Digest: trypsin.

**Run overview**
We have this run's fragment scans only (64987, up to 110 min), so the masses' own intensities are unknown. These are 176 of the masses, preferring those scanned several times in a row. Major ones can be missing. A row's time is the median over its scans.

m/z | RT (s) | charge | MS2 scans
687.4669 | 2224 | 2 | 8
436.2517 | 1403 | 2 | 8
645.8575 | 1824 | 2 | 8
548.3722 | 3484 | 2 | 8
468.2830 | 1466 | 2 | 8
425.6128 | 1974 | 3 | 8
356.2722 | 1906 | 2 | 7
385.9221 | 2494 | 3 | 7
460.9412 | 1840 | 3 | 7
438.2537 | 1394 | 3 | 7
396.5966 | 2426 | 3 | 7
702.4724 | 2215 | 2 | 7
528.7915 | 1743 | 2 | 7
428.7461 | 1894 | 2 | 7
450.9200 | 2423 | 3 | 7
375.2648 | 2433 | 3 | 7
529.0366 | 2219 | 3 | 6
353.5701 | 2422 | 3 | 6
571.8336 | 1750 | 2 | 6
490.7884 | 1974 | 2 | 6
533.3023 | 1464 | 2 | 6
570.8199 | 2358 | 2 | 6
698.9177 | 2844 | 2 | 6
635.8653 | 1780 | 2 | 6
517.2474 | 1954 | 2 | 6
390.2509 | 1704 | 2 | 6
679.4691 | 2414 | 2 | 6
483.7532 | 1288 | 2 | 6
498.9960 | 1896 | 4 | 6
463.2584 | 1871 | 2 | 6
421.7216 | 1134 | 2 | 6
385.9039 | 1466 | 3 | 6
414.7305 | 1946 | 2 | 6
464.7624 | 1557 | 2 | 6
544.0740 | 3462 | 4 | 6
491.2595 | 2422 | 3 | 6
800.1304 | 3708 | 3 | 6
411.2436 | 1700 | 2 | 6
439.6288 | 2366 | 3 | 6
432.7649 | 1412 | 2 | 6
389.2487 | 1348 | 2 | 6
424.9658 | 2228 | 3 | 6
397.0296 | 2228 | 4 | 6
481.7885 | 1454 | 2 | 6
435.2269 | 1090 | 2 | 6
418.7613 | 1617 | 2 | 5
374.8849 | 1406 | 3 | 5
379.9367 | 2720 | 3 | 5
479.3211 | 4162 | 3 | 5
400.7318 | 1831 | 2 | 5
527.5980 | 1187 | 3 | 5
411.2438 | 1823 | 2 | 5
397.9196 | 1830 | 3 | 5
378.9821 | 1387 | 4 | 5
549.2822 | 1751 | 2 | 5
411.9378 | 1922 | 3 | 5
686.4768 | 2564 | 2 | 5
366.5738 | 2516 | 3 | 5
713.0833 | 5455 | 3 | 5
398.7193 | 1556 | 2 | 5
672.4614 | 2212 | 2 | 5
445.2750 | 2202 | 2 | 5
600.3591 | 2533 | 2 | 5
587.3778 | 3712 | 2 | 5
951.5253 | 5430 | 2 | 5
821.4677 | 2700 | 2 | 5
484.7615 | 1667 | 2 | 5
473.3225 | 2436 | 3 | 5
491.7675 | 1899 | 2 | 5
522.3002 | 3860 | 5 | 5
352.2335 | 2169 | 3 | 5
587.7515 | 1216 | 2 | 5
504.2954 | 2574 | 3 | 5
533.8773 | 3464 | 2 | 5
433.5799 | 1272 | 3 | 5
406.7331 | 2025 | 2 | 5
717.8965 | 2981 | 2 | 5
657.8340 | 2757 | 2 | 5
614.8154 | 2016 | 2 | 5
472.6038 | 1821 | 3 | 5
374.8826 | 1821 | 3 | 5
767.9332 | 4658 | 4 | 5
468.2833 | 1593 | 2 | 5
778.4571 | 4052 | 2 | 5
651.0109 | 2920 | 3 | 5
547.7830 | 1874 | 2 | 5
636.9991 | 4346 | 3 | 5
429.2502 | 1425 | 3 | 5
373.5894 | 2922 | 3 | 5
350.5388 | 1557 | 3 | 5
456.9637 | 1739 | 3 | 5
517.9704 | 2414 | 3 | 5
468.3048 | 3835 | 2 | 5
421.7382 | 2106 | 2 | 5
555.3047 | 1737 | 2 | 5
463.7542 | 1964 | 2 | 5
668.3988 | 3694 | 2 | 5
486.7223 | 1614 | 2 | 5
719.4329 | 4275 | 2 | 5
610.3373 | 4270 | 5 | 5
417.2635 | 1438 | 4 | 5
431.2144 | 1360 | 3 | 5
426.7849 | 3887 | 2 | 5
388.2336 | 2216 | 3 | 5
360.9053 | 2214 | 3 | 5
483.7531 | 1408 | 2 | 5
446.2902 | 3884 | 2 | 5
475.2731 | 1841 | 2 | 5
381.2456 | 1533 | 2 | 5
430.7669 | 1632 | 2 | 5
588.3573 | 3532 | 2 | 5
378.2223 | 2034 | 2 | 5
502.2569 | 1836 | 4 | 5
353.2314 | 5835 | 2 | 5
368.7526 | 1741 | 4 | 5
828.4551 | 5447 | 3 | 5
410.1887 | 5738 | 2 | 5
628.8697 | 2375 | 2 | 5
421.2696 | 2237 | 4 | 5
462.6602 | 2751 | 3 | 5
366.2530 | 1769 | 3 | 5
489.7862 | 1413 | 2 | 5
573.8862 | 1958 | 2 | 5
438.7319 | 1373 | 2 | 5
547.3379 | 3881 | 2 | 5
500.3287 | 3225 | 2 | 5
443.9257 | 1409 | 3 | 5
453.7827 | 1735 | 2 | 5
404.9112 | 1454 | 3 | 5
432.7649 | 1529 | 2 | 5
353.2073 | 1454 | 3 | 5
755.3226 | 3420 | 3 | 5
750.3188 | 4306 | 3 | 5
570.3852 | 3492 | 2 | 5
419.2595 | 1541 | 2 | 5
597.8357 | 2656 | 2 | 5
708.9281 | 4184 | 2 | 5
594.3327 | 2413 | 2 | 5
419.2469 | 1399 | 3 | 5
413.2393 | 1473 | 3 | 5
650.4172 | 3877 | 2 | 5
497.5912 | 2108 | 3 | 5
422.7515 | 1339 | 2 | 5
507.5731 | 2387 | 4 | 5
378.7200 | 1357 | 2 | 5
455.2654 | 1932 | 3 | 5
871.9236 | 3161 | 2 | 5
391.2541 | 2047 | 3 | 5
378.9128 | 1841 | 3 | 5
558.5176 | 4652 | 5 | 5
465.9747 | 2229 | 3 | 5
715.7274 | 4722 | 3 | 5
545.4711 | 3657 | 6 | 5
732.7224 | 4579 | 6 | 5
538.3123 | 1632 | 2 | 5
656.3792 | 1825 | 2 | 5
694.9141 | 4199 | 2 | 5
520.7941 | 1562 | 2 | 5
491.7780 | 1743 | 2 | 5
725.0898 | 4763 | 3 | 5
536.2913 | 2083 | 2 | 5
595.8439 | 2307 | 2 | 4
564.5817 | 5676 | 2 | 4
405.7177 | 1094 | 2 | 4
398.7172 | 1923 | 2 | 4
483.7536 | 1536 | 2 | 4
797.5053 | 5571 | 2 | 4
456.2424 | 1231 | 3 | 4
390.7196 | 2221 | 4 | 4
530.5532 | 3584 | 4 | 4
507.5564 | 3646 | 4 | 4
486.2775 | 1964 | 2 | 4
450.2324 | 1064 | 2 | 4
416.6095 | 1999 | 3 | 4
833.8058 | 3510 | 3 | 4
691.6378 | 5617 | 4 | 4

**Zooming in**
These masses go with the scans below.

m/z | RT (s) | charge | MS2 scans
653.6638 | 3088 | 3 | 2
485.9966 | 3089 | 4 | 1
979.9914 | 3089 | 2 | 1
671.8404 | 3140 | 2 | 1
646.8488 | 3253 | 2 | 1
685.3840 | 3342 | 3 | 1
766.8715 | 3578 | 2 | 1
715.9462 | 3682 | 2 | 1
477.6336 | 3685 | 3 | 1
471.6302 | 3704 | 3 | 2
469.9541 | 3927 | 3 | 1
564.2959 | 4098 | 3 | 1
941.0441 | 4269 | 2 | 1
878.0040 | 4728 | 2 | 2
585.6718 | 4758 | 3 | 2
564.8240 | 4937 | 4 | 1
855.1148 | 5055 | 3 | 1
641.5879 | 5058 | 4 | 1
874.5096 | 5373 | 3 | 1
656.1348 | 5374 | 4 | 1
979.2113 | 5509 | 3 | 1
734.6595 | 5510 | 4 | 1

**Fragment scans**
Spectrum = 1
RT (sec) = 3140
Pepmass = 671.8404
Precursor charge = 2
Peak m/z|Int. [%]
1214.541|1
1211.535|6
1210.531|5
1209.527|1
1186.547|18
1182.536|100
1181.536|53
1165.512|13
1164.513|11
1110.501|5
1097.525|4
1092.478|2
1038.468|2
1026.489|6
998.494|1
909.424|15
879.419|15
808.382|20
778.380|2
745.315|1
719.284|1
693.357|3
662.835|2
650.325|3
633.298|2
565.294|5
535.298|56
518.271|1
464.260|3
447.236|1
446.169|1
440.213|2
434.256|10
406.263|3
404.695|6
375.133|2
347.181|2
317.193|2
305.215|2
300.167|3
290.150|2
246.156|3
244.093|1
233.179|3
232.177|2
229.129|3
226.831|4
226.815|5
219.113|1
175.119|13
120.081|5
Top candidate: (tmtpro)-EMQDAFAAR, probability 0.99
Ions assigned: 120.08 -> immonium F | 175.12 -> y1 | 219.11 -> int. AF | 229.13 -> y2-NH3 | 244.09 -> int. QD | 246.16 -> y2 | 290.15 -> int. AFA | 300.17 -> y3-NH3 | 305.22 -> tag ion | 317.19 -> y3 | 375.13 -> int. MQD | 406.26 -> a1 | 434.26 -> b1 | 446.17 -> int. MQDA | 447.24 -> y4-NH3 | 464.26 -> y4 | 518.27 -> y5-NH3 | 535.30 -> y5 | 565.29 -> b2 | 633.30 -> y6-NH3 | 650.33 -> y6 | 662.84 -> parent-H2O 2+ | 693.36 -> b3 | 778.38 -> y7 | 808.38 -> b4 | 879.42 -> b5 | 909.42 -> y8 | 998.49 -> a6 | 1026.49 -> b6 | 1097.53 -> b7

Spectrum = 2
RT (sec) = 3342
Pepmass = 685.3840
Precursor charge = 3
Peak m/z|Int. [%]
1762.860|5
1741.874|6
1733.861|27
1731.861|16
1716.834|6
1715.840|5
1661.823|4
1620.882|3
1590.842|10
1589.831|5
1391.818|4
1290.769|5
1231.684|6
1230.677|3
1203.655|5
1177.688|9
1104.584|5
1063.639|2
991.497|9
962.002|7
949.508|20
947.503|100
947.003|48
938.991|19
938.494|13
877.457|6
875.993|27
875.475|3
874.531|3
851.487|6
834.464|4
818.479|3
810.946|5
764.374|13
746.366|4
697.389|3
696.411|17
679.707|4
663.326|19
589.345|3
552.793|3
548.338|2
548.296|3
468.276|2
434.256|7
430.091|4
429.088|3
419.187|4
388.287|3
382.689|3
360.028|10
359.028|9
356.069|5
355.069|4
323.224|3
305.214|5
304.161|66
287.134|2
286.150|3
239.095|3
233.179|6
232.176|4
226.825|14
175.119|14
Top candidate: (tmtpro)-ENDTINLVK(tmtpro)DER, probability 0.99
Ions assigned: 175.12 -> y1 | 286.15 -> y2-H2O | 287.13 -> y2-NH3 | 304.16 -> y2 | 305.21 -> tag ion | 419.19 -> y3 | 434.26 -> b1 | 548.30 -> b2 | 589.35 -> y7 2+ | 663.33 -> b3 | 679.71 -> parent-NH3 3+ | 696.41 -> y9 2+ | 746.37 -> b4-H2O | 764.37 -> b4 | 810.95 -> y11 2+ | 818.48 -> b9 2+ | 834.46 -> y4-NH3 | 851.49 -> y4 | 875.99 -> b10 2+ | 877.46 -> b5 | 991.50 -> b6 | 1063.64 -> y6 | 1104.58 -> b7 | 1177.69 -> y7 | 1203.66 -> b8 | 1290.77 -> y8 | 1391.82 -> y9 | 1620.88 -> y11

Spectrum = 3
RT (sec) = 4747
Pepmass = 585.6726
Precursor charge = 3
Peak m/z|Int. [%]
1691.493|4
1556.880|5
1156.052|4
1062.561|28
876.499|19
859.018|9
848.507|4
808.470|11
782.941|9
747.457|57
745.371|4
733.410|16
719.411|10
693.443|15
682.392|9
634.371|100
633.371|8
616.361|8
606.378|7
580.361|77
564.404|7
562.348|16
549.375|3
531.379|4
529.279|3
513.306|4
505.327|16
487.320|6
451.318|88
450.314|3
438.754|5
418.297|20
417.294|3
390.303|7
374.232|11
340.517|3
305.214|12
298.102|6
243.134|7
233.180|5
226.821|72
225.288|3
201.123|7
Top candidate: (tmtpro)-ISEIEADLEK(tmtpro), probability 0.99
Ions assigned: 243.13 -> int. EI | 305.21 -> tag ion | 390.30 -> a1 | 418.30 -> b1 | 451.32 -> y1 | 487.32 -> b2-H2O | 505.33 -> b2 | 562.35 -> y2-H2O | 580.36 -> y2 | 606.38 -> a3 | 616.36 -> b3-H2O | 634.37 -> b3 | 693.44 -> y3 | 747.46 -> b4 | 808.47 -> y4 | 848.51 -> a5 | 876.50 -> b5 | 1062.56 -> b7

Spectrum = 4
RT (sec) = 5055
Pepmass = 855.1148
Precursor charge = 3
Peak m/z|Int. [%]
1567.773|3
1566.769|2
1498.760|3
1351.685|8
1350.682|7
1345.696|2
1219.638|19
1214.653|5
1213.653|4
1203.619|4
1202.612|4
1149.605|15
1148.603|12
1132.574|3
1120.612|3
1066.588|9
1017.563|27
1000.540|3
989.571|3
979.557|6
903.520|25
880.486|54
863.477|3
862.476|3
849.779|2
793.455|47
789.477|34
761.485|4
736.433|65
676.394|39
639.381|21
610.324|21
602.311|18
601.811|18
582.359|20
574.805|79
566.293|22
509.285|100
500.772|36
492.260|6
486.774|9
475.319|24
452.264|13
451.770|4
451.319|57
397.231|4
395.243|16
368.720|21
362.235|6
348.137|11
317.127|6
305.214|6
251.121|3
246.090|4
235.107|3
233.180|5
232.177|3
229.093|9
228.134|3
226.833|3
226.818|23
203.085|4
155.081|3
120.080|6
Top candidate: (tmtpro)-GISNLNNMAMFSVSGPGMK(tmtpro), probability 0.99
Ions assigned: 120.08 -> immonium F | 155.08 -> int. GP | 203.09 -> int. MA | 228.13 -> int. NL | 229.09 -> int. NN | 235.11 -> int. FS | 246.09 -> int. NM | 305.21 -> tag ion | 317.13 -> int. NMA | 362.24 -> b1 | 368.72 -> y4 2+ | 397.23 -> y5 2+ | 451.32 -> y1 | 475.32 -> b2 | 582.36 -> y2 | 639.38 -> y3 | 676.39 -> b4 | 736.43 -> y4 | 761.49 -> a5 | 789.48 -> b5 | 793.46 -> y5 | 862.48 -> y6-H2O | 863.48 -> y6-H2O isotope | 880.49 -> y6 | 903.52 -> b6 | 979.56 -> y7 | 989.57 -> a7 | 1000.54 -> b7-NH3 | 1017.56 -> b7 | 1066.59 -> y8 | 1120.61 -> a8 | 1148.60 -> b8 | 1149.61 -> b8 isotope | 1202.61 -> b9-NH3 | 1203.62 -> b9-NH3 isotope | 1213.65 -> y9 | 1214.65 -> y9 isotope | 1219.64 -> b9 | 1350.68 -> b10 | 1351.69 -> b10 isotope | 1566.77 -> b12-H2O | 1567.77 -> b12-H2O isotope

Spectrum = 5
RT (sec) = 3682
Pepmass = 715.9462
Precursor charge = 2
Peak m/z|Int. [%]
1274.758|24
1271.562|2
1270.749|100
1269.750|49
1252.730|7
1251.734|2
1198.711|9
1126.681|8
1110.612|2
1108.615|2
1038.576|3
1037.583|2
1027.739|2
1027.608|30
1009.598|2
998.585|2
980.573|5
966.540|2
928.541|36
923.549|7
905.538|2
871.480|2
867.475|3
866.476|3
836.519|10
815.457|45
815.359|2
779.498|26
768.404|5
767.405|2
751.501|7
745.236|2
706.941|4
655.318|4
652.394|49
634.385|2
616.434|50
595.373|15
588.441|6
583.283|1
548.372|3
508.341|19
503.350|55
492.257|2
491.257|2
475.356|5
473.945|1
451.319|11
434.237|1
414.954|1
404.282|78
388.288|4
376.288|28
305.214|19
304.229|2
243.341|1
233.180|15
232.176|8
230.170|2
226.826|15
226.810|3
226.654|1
Top candidate: (tmtpro)-VVLYGSGK(tmtpro), probability 0.99
Ions assigned: 305.21 -> tag ion | 376.29 -> a1 | 404.28 -> b1 | 451.32 -> y1 | 475.36 -> a2 | 503.35 -> b2 | 508.34 -> y2 | 588.44 -> a3 | 595.37 -> y3 | 616.43 -> b3 | 634.39 -> y4-H2O | 652.39 -> y4 | 706.94 -> parent-H2O 2+ | 751.50 -> a4 | 779.50 -> b4 | 815.46 -> y5 | 836.52 -> b5 | 905.54 -> b6-H2O | 923.55 -> b6 | 928.54 -> y6 | 980.57 -> b7 | 1009.60 -> y7-H2O | 1027.61 -> y7

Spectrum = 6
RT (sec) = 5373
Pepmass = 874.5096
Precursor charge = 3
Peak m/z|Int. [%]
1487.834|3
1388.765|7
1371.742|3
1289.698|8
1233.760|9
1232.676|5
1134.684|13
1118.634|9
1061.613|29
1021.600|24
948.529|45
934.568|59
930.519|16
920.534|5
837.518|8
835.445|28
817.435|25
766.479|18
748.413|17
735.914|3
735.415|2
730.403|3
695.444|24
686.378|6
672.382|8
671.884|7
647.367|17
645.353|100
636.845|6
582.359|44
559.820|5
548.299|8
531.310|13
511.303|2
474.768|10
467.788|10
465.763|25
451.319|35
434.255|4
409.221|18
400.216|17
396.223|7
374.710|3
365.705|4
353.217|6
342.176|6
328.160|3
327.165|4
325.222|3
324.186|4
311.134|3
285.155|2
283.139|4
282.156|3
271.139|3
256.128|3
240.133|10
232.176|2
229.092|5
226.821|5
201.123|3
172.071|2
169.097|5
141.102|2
Top candidate: (tmtpro)-ENVTSIIGNGVVLSPAALMK(tmtpro), probability 0.99
Ions assigned: 141.10 -> int. PA-CO | 169.10 -> int. PA | 172.07 -> int. GN | 201.12 -> int. VT | 229.09 -> int. GNG | 240.13 -> int. PAA | 256.13 -> int. SPA | 271.14 -> int. NGV | 285.16 -> int. IGN | 327.17 -> int. SPAA | 328.16 -> int. GNGV | 342.18 -> int. IGNG | 353.22 -> int. PAAL | 434.26 -> b1 | 451.32 -> y1 | 467.79 -> y6 2+ | 511.30 -> y7 2+ | 548.30 -> b2 | 582.36 -> y2 | 647.37 -> b3 | 695.44 -> y3 | 730.40 -> b4-H2O | 748.41 -> b4 | 766.48 -> y4 | 817.44 -> b5-H2O | 835.45 -> b5 | 837.52 -> y5 | 920.53 -> a6 | 930.52 -> b6-H2O | 934.57 -> y6 | 948.53 -> b6 | 1021.60 -> y7 | 1061.61 -> b7 | 1118.63 -> b8 | 1134.68 -> y8 | 1232.68 -> b9 | 1233.76 -> y9 | 1289.70 -> b10 | 1371.74 -> b11-NH3 | 1388.77 -> b11 | 1487.83 -> b12

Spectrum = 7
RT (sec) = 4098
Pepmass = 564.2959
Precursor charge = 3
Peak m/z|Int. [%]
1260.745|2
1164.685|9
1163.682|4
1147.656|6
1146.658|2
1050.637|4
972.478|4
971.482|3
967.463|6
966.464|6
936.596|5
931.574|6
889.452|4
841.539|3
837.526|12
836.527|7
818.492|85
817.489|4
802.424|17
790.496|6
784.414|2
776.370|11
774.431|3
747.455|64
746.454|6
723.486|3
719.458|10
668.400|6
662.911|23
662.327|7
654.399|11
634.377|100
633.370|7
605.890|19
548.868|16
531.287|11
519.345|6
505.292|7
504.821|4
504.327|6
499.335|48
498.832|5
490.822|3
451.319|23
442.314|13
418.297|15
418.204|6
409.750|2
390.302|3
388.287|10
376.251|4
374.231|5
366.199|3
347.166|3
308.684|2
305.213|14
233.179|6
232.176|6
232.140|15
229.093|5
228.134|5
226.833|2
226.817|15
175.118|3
Top candidate: (tmtpro)-AEEPALNMLADGR, probability 0.90
Ions assigned: 175.12 -> y1 | 232.14 -> y2 | 305.21 -> tag ion | 347.17 -> y3 | 376.25 -> b1 | 418.20 -> y4 | 505.29 -> b2 | 531.29 -> y5 | 662.33 -> y6 | 774.43 -> a5 | 776.37 -> y7 | 784.41 -> b5-H2O | 802.42 -> b5 | 889.45 -> y8

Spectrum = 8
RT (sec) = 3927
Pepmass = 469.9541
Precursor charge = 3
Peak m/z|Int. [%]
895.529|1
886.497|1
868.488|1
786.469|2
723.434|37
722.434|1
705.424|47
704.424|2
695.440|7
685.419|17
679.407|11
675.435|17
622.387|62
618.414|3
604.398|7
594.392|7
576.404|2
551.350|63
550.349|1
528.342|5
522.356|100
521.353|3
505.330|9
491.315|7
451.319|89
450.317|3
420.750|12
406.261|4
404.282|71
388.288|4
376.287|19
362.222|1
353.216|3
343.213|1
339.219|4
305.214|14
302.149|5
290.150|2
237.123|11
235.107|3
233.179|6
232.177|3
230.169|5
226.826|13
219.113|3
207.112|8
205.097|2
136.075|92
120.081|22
Top candidate: (tmtpro)-VFATYAK(tmtpro), probability 0.99
Ions assigned: 120.08 -> immonium F | 136.08 -> immonium Y | 207.11 -> int. YA-CO | 219.11 -> int. FA | 235.11 -> int. YA | 305.21 -> tag ion | 343.21 -> y3 2+ | 376.29 -> a1 | 404.28 -> b1 | 451.32 -> y1 | 505.33 -> y2-NH3 | 522.36 -> y2 | 551.35 -> b2 | 594.39 -> a3 | 622.39 -> b3 | 685.42 -> y3 | 695.44 -> a4 | 704.42 -> parent 2+ | 705.42 -> b4-H2O | 723.43 -> b4 | 786.47 -> y4 | 868.49 -> b5-H2O | 886.50 -> b5

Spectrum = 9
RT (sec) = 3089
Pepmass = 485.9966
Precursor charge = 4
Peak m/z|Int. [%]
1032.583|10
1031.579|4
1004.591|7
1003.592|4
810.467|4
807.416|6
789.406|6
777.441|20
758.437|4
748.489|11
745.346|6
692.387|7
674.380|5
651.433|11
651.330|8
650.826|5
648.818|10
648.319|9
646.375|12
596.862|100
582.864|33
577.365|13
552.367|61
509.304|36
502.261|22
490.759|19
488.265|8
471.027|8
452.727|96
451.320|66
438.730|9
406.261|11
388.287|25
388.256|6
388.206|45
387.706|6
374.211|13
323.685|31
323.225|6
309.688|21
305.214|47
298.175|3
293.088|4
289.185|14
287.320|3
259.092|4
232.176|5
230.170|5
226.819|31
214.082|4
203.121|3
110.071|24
Top candidate: (tmtpro)-FGHEEVMDDGS(-h2o)K(tmtpro), probability 0.85; or other, probability 0.15
Ions assigned: 110.07 -> immonium H | 259.09 -> int. EE | 289.19 -> y3 2+ | 305.21 -> tag ion | 323.69 -> b3 2+ | 388.21 -> b4 2+ | 451.32 -> y1 | 452.73 -> b5 2+ | 502.26 -> b6 2+ | 509.30 -> b2 | 577.37 -> y3 | 674.38 -> y4-H2O | 692.39 -> y4 | 745.35 -> y11 2+ | 789.41 -> y5-H2O | 807.42 -> y5

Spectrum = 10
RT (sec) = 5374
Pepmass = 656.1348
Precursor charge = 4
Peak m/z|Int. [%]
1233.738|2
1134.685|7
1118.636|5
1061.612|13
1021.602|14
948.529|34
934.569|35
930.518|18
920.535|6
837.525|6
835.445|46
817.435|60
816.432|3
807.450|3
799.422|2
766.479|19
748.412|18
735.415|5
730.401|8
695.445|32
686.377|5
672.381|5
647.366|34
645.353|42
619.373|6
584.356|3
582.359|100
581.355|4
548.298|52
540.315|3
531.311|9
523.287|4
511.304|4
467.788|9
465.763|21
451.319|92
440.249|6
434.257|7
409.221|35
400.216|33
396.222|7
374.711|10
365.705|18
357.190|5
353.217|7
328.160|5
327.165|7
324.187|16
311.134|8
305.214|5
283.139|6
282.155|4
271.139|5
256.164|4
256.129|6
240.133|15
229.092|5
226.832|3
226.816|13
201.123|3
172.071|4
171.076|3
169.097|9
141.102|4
Same neutral mass as scan 6, in a different charge state and at about the same time. Shared peaks include scan 6's y2, y3, y4, y6, y6 2+, y7, y7 2+ and y8.
Top candidate: (tmtpro)-ENVTSIIGNGVVLSPAALMK(tmtpro), probability 0.99
Ions assigned: 141.10 -> int. PA-CO | 169.10 -> int. PA | 172.07 -> int. GN | 201.12 -> int. VT | 229.09 -> int. GNG | 240.13 -> int. PAA | 256.13 -> int. SPA | 256.16 -> int. GVV | 271.14 -> int. NGV | 305.21 -> tag ion | 327.17 -> int. SPAA | 328.16 -> int. GNGV | 353.22 -> int. PAAL | 434.26 -> b1 | 451.32 -> y1 | 467.79 -> y6 2+ | 511.30 -> y7 2+ | 548.30 -> b2 | 582.36 -> y2 | 619.37 -> a3 | 647.37 -> b3 | 695.45 -> y3 | 730.40 -> b4-H2O | 748.41 -> b4 | 766.48 -> y4 | 807.45 -> a5 | 817.44 -> b5-H2O | 835.45 -> b5 | 920.54 -> a6 | 930.52 -> b6-H2O | 934.57 -> y6 | 948.53 -> b6 | 1021.60 -> y7 | 1061.61 -> b7 | 1118.64 -> b8 | 1134.69 -> y8

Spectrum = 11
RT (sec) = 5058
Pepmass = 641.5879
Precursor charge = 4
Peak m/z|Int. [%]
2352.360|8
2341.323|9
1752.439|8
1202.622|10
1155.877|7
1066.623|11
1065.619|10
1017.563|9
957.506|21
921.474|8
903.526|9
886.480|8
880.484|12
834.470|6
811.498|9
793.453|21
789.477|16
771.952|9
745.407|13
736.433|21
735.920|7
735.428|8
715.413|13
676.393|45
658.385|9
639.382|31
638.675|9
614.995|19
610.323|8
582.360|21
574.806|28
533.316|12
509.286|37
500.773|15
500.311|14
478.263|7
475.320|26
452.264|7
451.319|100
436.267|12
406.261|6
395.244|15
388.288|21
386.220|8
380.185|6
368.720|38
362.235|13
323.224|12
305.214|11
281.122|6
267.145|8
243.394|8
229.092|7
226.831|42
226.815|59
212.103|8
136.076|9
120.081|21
Same neutral mass as scan 4, in a different charge state and at about the same time. The peaks in common include that scan's b7, y1, y2, y3, y4, y4 2+, y5 and y6.
Top candidate: (tmtpro)-GISNLNNMAMFSVSGPGMK(tmtpro), probability 0.99
Ions assigned: 120.08 -> immonium F | 212.10 -> int. GPG | 229.09 -> int. NN | 305.21 -> tag ion | 362.24 -> b1 | 368.72 -> y4 2+ | 451.32 -> y1 | 475.32 -> b2 | 582.36 -> y2 | 639.38 -> y3 | 658.39 -> b4-H2O | 676.39 -> b4 | 736.43 -> y4 | 789.48 -> b5 | 793.45 -> y5 | 880.48 -> y6 | 903.53 -> b6 | 1017.56 -> b7 | 1202.62 -> b9-NH3

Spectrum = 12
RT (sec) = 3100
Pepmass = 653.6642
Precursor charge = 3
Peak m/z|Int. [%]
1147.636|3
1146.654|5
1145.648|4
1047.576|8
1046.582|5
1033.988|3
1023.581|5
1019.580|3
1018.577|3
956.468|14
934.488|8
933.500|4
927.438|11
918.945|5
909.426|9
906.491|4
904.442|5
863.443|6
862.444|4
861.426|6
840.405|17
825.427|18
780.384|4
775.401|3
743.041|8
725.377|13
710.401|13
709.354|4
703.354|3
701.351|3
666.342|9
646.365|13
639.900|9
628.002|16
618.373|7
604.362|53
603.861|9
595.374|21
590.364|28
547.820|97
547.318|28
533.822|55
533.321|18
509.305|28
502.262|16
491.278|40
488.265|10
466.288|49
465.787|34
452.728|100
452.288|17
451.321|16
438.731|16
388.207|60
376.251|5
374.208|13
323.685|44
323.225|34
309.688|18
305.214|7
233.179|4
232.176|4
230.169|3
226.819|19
Against scan 9, the neutral mass is about 18.01 Da heavier. The peaks in common include that scan's b2, b3 2+, b4 2+, b5 2+, b6 2+ and y1. Shifted by that mass: scan 9's y3 to 595.37, y4 to 710.40, y5 to 825.43.
Top candidate: (tmtpro)-FGHEEVMDDGSK(tmtpro), probability 0.99
Ions assigned: 305.21 -> tag ion | 323.69 -> b3 2+ | 388.21 -> b4 2+ | 451.32 -> y1 | 452.29 -> b1 | 452.73 -> b5 2+ | 502.26 -> b6 2+ | 509.31 -> b2 | 595.37 -> y3 | 618.37 -> a3 | 646.37 -> b3 | 710.40 -> y4 | 775.40 -> b4 | 825.43 -> y5 | 904.44 -> b5 | 956.47 -> y6

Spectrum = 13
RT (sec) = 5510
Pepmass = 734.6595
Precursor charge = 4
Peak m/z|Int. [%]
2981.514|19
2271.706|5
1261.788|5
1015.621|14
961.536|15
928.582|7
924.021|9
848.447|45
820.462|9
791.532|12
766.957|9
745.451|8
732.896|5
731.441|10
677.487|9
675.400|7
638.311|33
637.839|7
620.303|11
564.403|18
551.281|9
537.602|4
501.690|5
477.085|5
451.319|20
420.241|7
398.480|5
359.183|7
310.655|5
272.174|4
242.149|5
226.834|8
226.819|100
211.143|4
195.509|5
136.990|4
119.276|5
Top candidate: (tmtpro)-DMSPLLQNAEALSFVSHNLLK(tmtpro), probability 0.99
Ions assigned: 211.14 -> int. PL | 242.15 -> int. LQ | 420.24 -> b1 | 451.32 -> y1 | 551.28 -> b2 | 564.40 -> y2 | 620.30 -> b3-H2O | 638.31 -> b3 | 677.49 -> y3 | 731.44 -> y10 2+ | 766.96 -> y11 2+ | 791.53 -> y4 | 848.45 -> b5 | 924.02 -> y14 2+ | 928.58 -> y5 | 961.54 -> b6 | 1015.62 -> y6

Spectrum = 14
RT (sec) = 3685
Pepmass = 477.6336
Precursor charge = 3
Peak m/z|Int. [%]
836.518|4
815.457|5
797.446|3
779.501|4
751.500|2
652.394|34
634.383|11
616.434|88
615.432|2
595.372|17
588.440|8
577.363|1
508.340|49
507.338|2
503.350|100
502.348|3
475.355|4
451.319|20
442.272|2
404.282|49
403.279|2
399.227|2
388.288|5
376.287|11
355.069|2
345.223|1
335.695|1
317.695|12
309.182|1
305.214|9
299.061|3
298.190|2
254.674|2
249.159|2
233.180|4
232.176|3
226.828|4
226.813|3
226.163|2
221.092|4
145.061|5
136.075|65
The same neutral mass as scan 5, in a different charge state and at about the same time. Shared peaks include that scan's b3, b4, b5, y1, y2, y3, y4 and y5.
Top candidate: (tmtpro)-VVLYGSGK(tmtpro), probability 0.99
Ions assigned: 136.08 -> immonium Y | 145.06 -> int. GS | 221.09 -> int. YG | 226.16 -> y1 2+ | 254.67 -> y2 2+ | 298.19 -> y3 2+ | 305.21 -> tag ion | 317.70 -> y4-H2O 2+ | 376.29 -> a1 | 399.23 -> y5-H2O 2+ | 404.28 -> b1 | 451.32 -> y1 | 475.36 -> a2 | 503.35 -> b2 | 508.34 -> y2 | 577.36 -> y3-H2O | 588.44 -> a3 | 595.37 -> y3 | 616.43 -> b3 | 634.38 -> y4-H2O | 652.39 -> y4 | 751.50 -> a4 | 779.50 -> b4 | 797.45 -> y5-H2O | 815.46 -> y5 | 836.52 -> b5

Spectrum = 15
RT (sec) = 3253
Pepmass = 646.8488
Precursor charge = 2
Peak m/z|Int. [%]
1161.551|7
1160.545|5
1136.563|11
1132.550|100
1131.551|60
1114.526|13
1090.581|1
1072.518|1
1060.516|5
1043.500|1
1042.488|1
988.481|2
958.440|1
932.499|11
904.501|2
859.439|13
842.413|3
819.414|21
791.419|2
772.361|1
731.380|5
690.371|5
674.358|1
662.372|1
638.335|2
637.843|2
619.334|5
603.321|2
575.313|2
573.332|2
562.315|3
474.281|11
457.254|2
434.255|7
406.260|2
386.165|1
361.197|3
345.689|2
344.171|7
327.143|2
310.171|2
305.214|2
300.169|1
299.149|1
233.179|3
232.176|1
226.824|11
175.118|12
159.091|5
Top candidate: (tmtpro)-EQGAELWR, probability 0.99
Ions assigned: 159.09 -> immonium W | 175.12 -> y1 | 305.21 -> tag ion | 344.17 -> y2-NH3 | 361.20 -> y2 | 386.17 -> int. QGAE | 406.26 -> a1 | 434.26 -> b1 | 457.25 -> y3-NH3 | 474.28 -> y3 | 562.32 -> b2 | 603.32 -> y4 | 619.33 -> b3 | 637.84 -> parent-H2O 2+ | 638.34 -> parent-NH3 2+ | 662.37 -> a4 | 674.36 -> y5 | 690.37 -> b4 | 731.38 -> y6 | 791.42 -> a5 | 819.41 -> b5 | 842.41 -> y7-NH3 | 859.44 -> y7 | 904.50 -> a6 | 932.50 -> b6

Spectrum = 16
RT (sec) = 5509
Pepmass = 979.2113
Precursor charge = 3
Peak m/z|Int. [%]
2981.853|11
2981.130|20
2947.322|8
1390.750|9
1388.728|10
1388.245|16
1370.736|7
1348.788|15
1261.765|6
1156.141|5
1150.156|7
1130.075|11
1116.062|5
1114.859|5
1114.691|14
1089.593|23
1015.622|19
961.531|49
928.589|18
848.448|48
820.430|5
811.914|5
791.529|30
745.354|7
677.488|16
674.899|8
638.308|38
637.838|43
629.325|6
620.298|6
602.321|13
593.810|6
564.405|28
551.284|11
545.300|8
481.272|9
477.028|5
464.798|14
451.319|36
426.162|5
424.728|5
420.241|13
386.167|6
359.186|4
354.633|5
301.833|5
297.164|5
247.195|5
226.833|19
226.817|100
The same neutral mass as scan 13, in a different charge state and at about the same time. Shared peaks include scan 13's b5, b6, y1, y2, y3, y4, y5 and y6.
Top candidate: (tmtpro)-DMSPLLQNAEALSFVSHNLLK(tmtpro), probability 0.99
Ions assigned: 386.17 -> int. NAEA | 420.24 -> b1 | 451.32 -> y1 | 464.80 -> y5 2+ | 551.28 -> b2 | 564.41 -> y2 | 620.30 -> b3-H2O | 638.31 -> b3 | 674.90 -> y9 2+ | 677.49 -> y3 | 791.53 -> y4 | 848.45 -> b5 | 928.59 -> y5 | 961.53 -> b6 | 1015.62 -> y6 | 1089.59 -> b7 | 1114.69 -> y7 | 1130.08 -> b18 2+ | 1261.77 -> y8 | 1348.79 -> y9

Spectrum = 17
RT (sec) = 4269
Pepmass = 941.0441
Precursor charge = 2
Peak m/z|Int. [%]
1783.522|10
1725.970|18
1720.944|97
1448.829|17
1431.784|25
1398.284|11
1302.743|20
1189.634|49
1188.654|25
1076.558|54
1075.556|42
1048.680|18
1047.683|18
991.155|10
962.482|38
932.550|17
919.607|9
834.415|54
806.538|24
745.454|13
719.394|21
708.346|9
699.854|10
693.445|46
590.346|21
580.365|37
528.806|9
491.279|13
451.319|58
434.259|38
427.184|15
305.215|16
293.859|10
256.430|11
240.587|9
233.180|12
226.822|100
Top candidate: (tmtpro)-EGVEDQLILEK(tmtpro), probability 0.99
Ions assigned: 305.22 -> tag ion | 434.26 -> b1 | 451.32 -> y1 | 491.28 -> b2 | 580.37 -> y2 | 590.35 -> b3 | 693.45 -> y3 | 719.39 -> b4 | 806.54 -> y4 | 834.42 -> b5 | 919.61 -> y5 | 962.48 -> b6 | 1047.68 -> y6 | 1048.68 -> y6 isotope | 1075.56 -> b7 | 1076.56 -> b7 isotope | 1188.65 -> b8

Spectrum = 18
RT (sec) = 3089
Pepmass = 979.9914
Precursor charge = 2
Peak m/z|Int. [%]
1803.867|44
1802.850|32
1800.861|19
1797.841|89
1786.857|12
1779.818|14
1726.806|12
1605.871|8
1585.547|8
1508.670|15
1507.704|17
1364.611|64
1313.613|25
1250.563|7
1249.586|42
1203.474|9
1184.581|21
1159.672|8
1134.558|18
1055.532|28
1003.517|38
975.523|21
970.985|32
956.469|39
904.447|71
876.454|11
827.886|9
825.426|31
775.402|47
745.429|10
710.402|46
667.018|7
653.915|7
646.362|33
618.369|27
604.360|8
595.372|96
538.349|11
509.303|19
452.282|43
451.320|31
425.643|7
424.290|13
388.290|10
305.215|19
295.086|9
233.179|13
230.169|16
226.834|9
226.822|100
The same neutral mass as scan 12, at another charge and at about the same time. The peaks in common include that scan's b3, b4, b5, y1, y3, y4, y5 and y6.
Top candidate: (tmtpro)-FGHEEVMDDGSK(tmtpro), probability 0.99
Ions assigned: 305.22 -> tag ion | 424.29 -> a1 | 451.32 -> y1 | 452.28 -> b1 | 509.30 -> b2 | 538.35 -> y2 | 595.37 -> y3 | 618.37 -> a3 | 646.36 -> b3 | 710.40 -> y4 | 775.40 -> b4 | 825.43 -> y5 | 876.45 -> a5 | 904.45 -> b5 | 956.47 -> y6 | 970.99 -> parent-H2O 2+ | 975.52 -> a6 | 1003.52 -> b6 | 1055.53 -> y7 | 1134.56 -> b7 | 1184.58 -> y8 | 1249.59 -> b8 | 1313.61 -> y9 | 1364.61 -> b9 | 1507.70 -> y11 | 1508.67 -> b11

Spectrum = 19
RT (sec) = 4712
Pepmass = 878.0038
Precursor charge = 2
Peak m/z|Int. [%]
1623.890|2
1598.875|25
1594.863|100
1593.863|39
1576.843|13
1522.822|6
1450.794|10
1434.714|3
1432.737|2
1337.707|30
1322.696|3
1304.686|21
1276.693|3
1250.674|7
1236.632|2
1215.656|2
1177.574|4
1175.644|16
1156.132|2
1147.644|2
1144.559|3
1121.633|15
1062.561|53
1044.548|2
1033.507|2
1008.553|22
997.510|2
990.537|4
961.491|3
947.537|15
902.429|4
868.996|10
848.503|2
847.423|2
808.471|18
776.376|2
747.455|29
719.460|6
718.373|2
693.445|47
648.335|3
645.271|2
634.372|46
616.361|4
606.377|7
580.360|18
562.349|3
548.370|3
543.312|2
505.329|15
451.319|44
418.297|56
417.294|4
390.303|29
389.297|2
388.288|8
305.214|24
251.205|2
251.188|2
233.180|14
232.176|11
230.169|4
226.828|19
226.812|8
The same neutral mass as scan 3, in a different charge state. Shared peaks include that scan's b2, b3, b4, b7, y1, y2, y3 and y4.
Top candidate: (tmtpro)-ISEIEADLEK(tmtpro), probability 0.99
Ions assigned: 305.21 -> tag ion | 390.30 -> a1 | 418.30 -> b1 | 451.32 -> y1 | 505.33 -> b2 | 562.35 -> y2-H2O | 580.36 -> y2 | 606.38 -> a3 | 616.36 -> b3-H2O | 634.37 -> b3 | 693.45 -> y3 | 719.46 -> a4 | 747.46 -> b4 | 808.47 -> y4 | 869.00 -> parent-H2O 2+ | 947.54 -> b6 | 990.54 -> y6-H2O | 1008.55 -> y6 | 1044.55 -> b7-H2O | 1062.56 -> b7 | 1121.63 -> y7 | 1147.64 -> a8 | 1175.64 -> b8 | 1250.67 -> y8 | 1276.69 -> a9 | 1304.69 -> b9 | 1337.71 -> y9

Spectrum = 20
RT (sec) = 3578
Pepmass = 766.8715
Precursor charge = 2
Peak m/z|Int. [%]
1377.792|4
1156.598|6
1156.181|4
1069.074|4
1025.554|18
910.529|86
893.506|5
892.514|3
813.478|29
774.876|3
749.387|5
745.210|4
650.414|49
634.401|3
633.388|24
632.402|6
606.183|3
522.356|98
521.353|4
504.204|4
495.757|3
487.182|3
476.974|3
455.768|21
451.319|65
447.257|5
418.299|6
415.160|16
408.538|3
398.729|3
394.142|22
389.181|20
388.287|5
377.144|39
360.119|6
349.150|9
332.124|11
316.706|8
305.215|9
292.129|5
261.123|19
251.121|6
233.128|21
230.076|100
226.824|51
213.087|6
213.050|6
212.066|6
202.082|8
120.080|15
Top candidate: no peptide assigned

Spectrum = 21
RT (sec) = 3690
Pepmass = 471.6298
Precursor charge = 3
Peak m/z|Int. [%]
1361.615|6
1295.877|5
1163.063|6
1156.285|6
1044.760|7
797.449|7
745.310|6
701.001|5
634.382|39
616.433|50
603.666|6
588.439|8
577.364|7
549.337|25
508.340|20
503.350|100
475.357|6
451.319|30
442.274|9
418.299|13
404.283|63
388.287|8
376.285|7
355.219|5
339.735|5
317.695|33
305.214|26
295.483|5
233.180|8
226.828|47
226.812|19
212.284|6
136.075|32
Compared with scan 5, the neutral mass is about 18.01 Da lighter. The peaks in common include scan 5's b1, b2, b3, y1 and y2. Moved by the same mass: that scan's y3 to 577.36, y4 to 634.38, y5 to 797.45.
Top candidate: (tmtpro)-VVLYGS(-h2o)GK(tmtpro), probability 0.90
Ions assigned: 136.08 -> immonium Y | 305.21 -> tag ion | 317.70 -> y4 2+ | 376.29 -> a1 | 404.28 -> b1 | 451.32 -> y1 | 475.36 -> a2 | 503.35 -> b2 | 508.34 -> y2 | 577.36 -> y3 | 588.44 -> a3 | 616.43 -> b3 | 634.38 -> y4 | 797.45 -> y5

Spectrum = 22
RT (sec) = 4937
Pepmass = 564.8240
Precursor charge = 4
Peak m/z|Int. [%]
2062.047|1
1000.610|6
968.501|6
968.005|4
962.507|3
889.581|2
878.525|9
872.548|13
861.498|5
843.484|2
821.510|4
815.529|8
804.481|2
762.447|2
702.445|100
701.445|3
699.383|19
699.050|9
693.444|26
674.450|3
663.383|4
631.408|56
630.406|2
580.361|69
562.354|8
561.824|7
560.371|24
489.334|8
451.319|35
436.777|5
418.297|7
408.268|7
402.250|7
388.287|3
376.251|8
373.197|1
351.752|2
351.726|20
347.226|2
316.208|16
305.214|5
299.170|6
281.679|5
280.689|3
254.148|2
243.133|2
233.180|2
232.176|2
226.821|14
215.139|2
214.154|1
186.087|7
Top candidate: no reliable match
Some peaks fit a peptide that may have been co-isolated: (tmtpro)-ALAAALGQIEK(tmtpro) (3+), giving 451.32 -> y1 | 489.33 -> b2 | 560.37 -> b3 | 580.36 -> y2 | 631.41 -> b4 | 693.44 -> y3 | 702.45 -> b5 | 815.53 -> b6 | 821.51 -> y4 | 872.55 -> b7 | 878.53 -> y5 | 1000.61 -> b8

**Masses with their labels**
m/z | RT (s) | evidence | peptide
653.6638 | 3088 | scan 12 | (tmtpro)-FGHEEVMDDGSK(tmtpro)
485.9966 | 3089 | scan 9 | (tmtpro)-FGHEEVMDDGS(-h2o)K(tmtpro)
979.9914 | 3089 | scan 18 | (tmtpro)-FGHEEVMDDGSK(tmtpro)
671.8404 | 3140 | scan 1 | (tmtpro)-EMQDAFAAR
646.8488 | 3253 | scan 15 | (tmtpro)-EQGAELWR
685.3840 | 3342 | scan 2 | (tmtpro)-ENDTINLVK(tmtpro)DER
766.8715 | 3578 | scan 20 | unknown
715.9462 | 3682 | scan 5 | (tmtpro)-VVLYGSGK(tmtpro)
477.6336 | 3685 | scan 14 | (tmtpro)-VVLYGSGK(tmtpro)
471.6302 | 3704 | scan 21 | (tmtpro)-VVLYGS(-h2o)GK(tmtpro)
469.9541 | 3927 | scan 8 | (tmtpro)-VFATYAK(tmtpro)
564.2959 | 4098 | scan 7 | (tmtpro)-AEEPALNMLADGR
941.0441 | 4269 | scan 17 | (tmtpro)-EGVEDQLILEK(tmtpro)
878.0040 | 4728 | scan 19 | (tmtpro)-ISEIEADLEK(tmtpro)
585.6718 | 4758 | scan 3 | (tmtpro)-ISEIEADLEK(tmtpro)
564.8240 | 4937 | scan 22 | unknown
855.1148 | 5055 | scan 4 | (tmtpro)-GISNLNNMAMFSVSGPGMK(tmtpro)
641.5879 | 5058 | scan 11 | (tmtpro)-GISNLNNMAMFSVSGPGMK(tmtpro)
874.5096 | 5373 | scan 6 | (tmtpro)-ENVTSIIGNGVVLSPAALMK(tmtpro)
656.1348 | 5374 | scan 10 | (tmtpro)-ENVTSIIGNGVVLSPAALMK(tmtpro)
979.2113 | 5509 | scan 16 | (tmtpro)-DMSPLLQNAEALSFVSHNLLK(tmtpro)
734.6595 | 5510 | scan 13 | (tmtpro)-DMSPLLQNAEALSFVSHNLLK(tmtpro)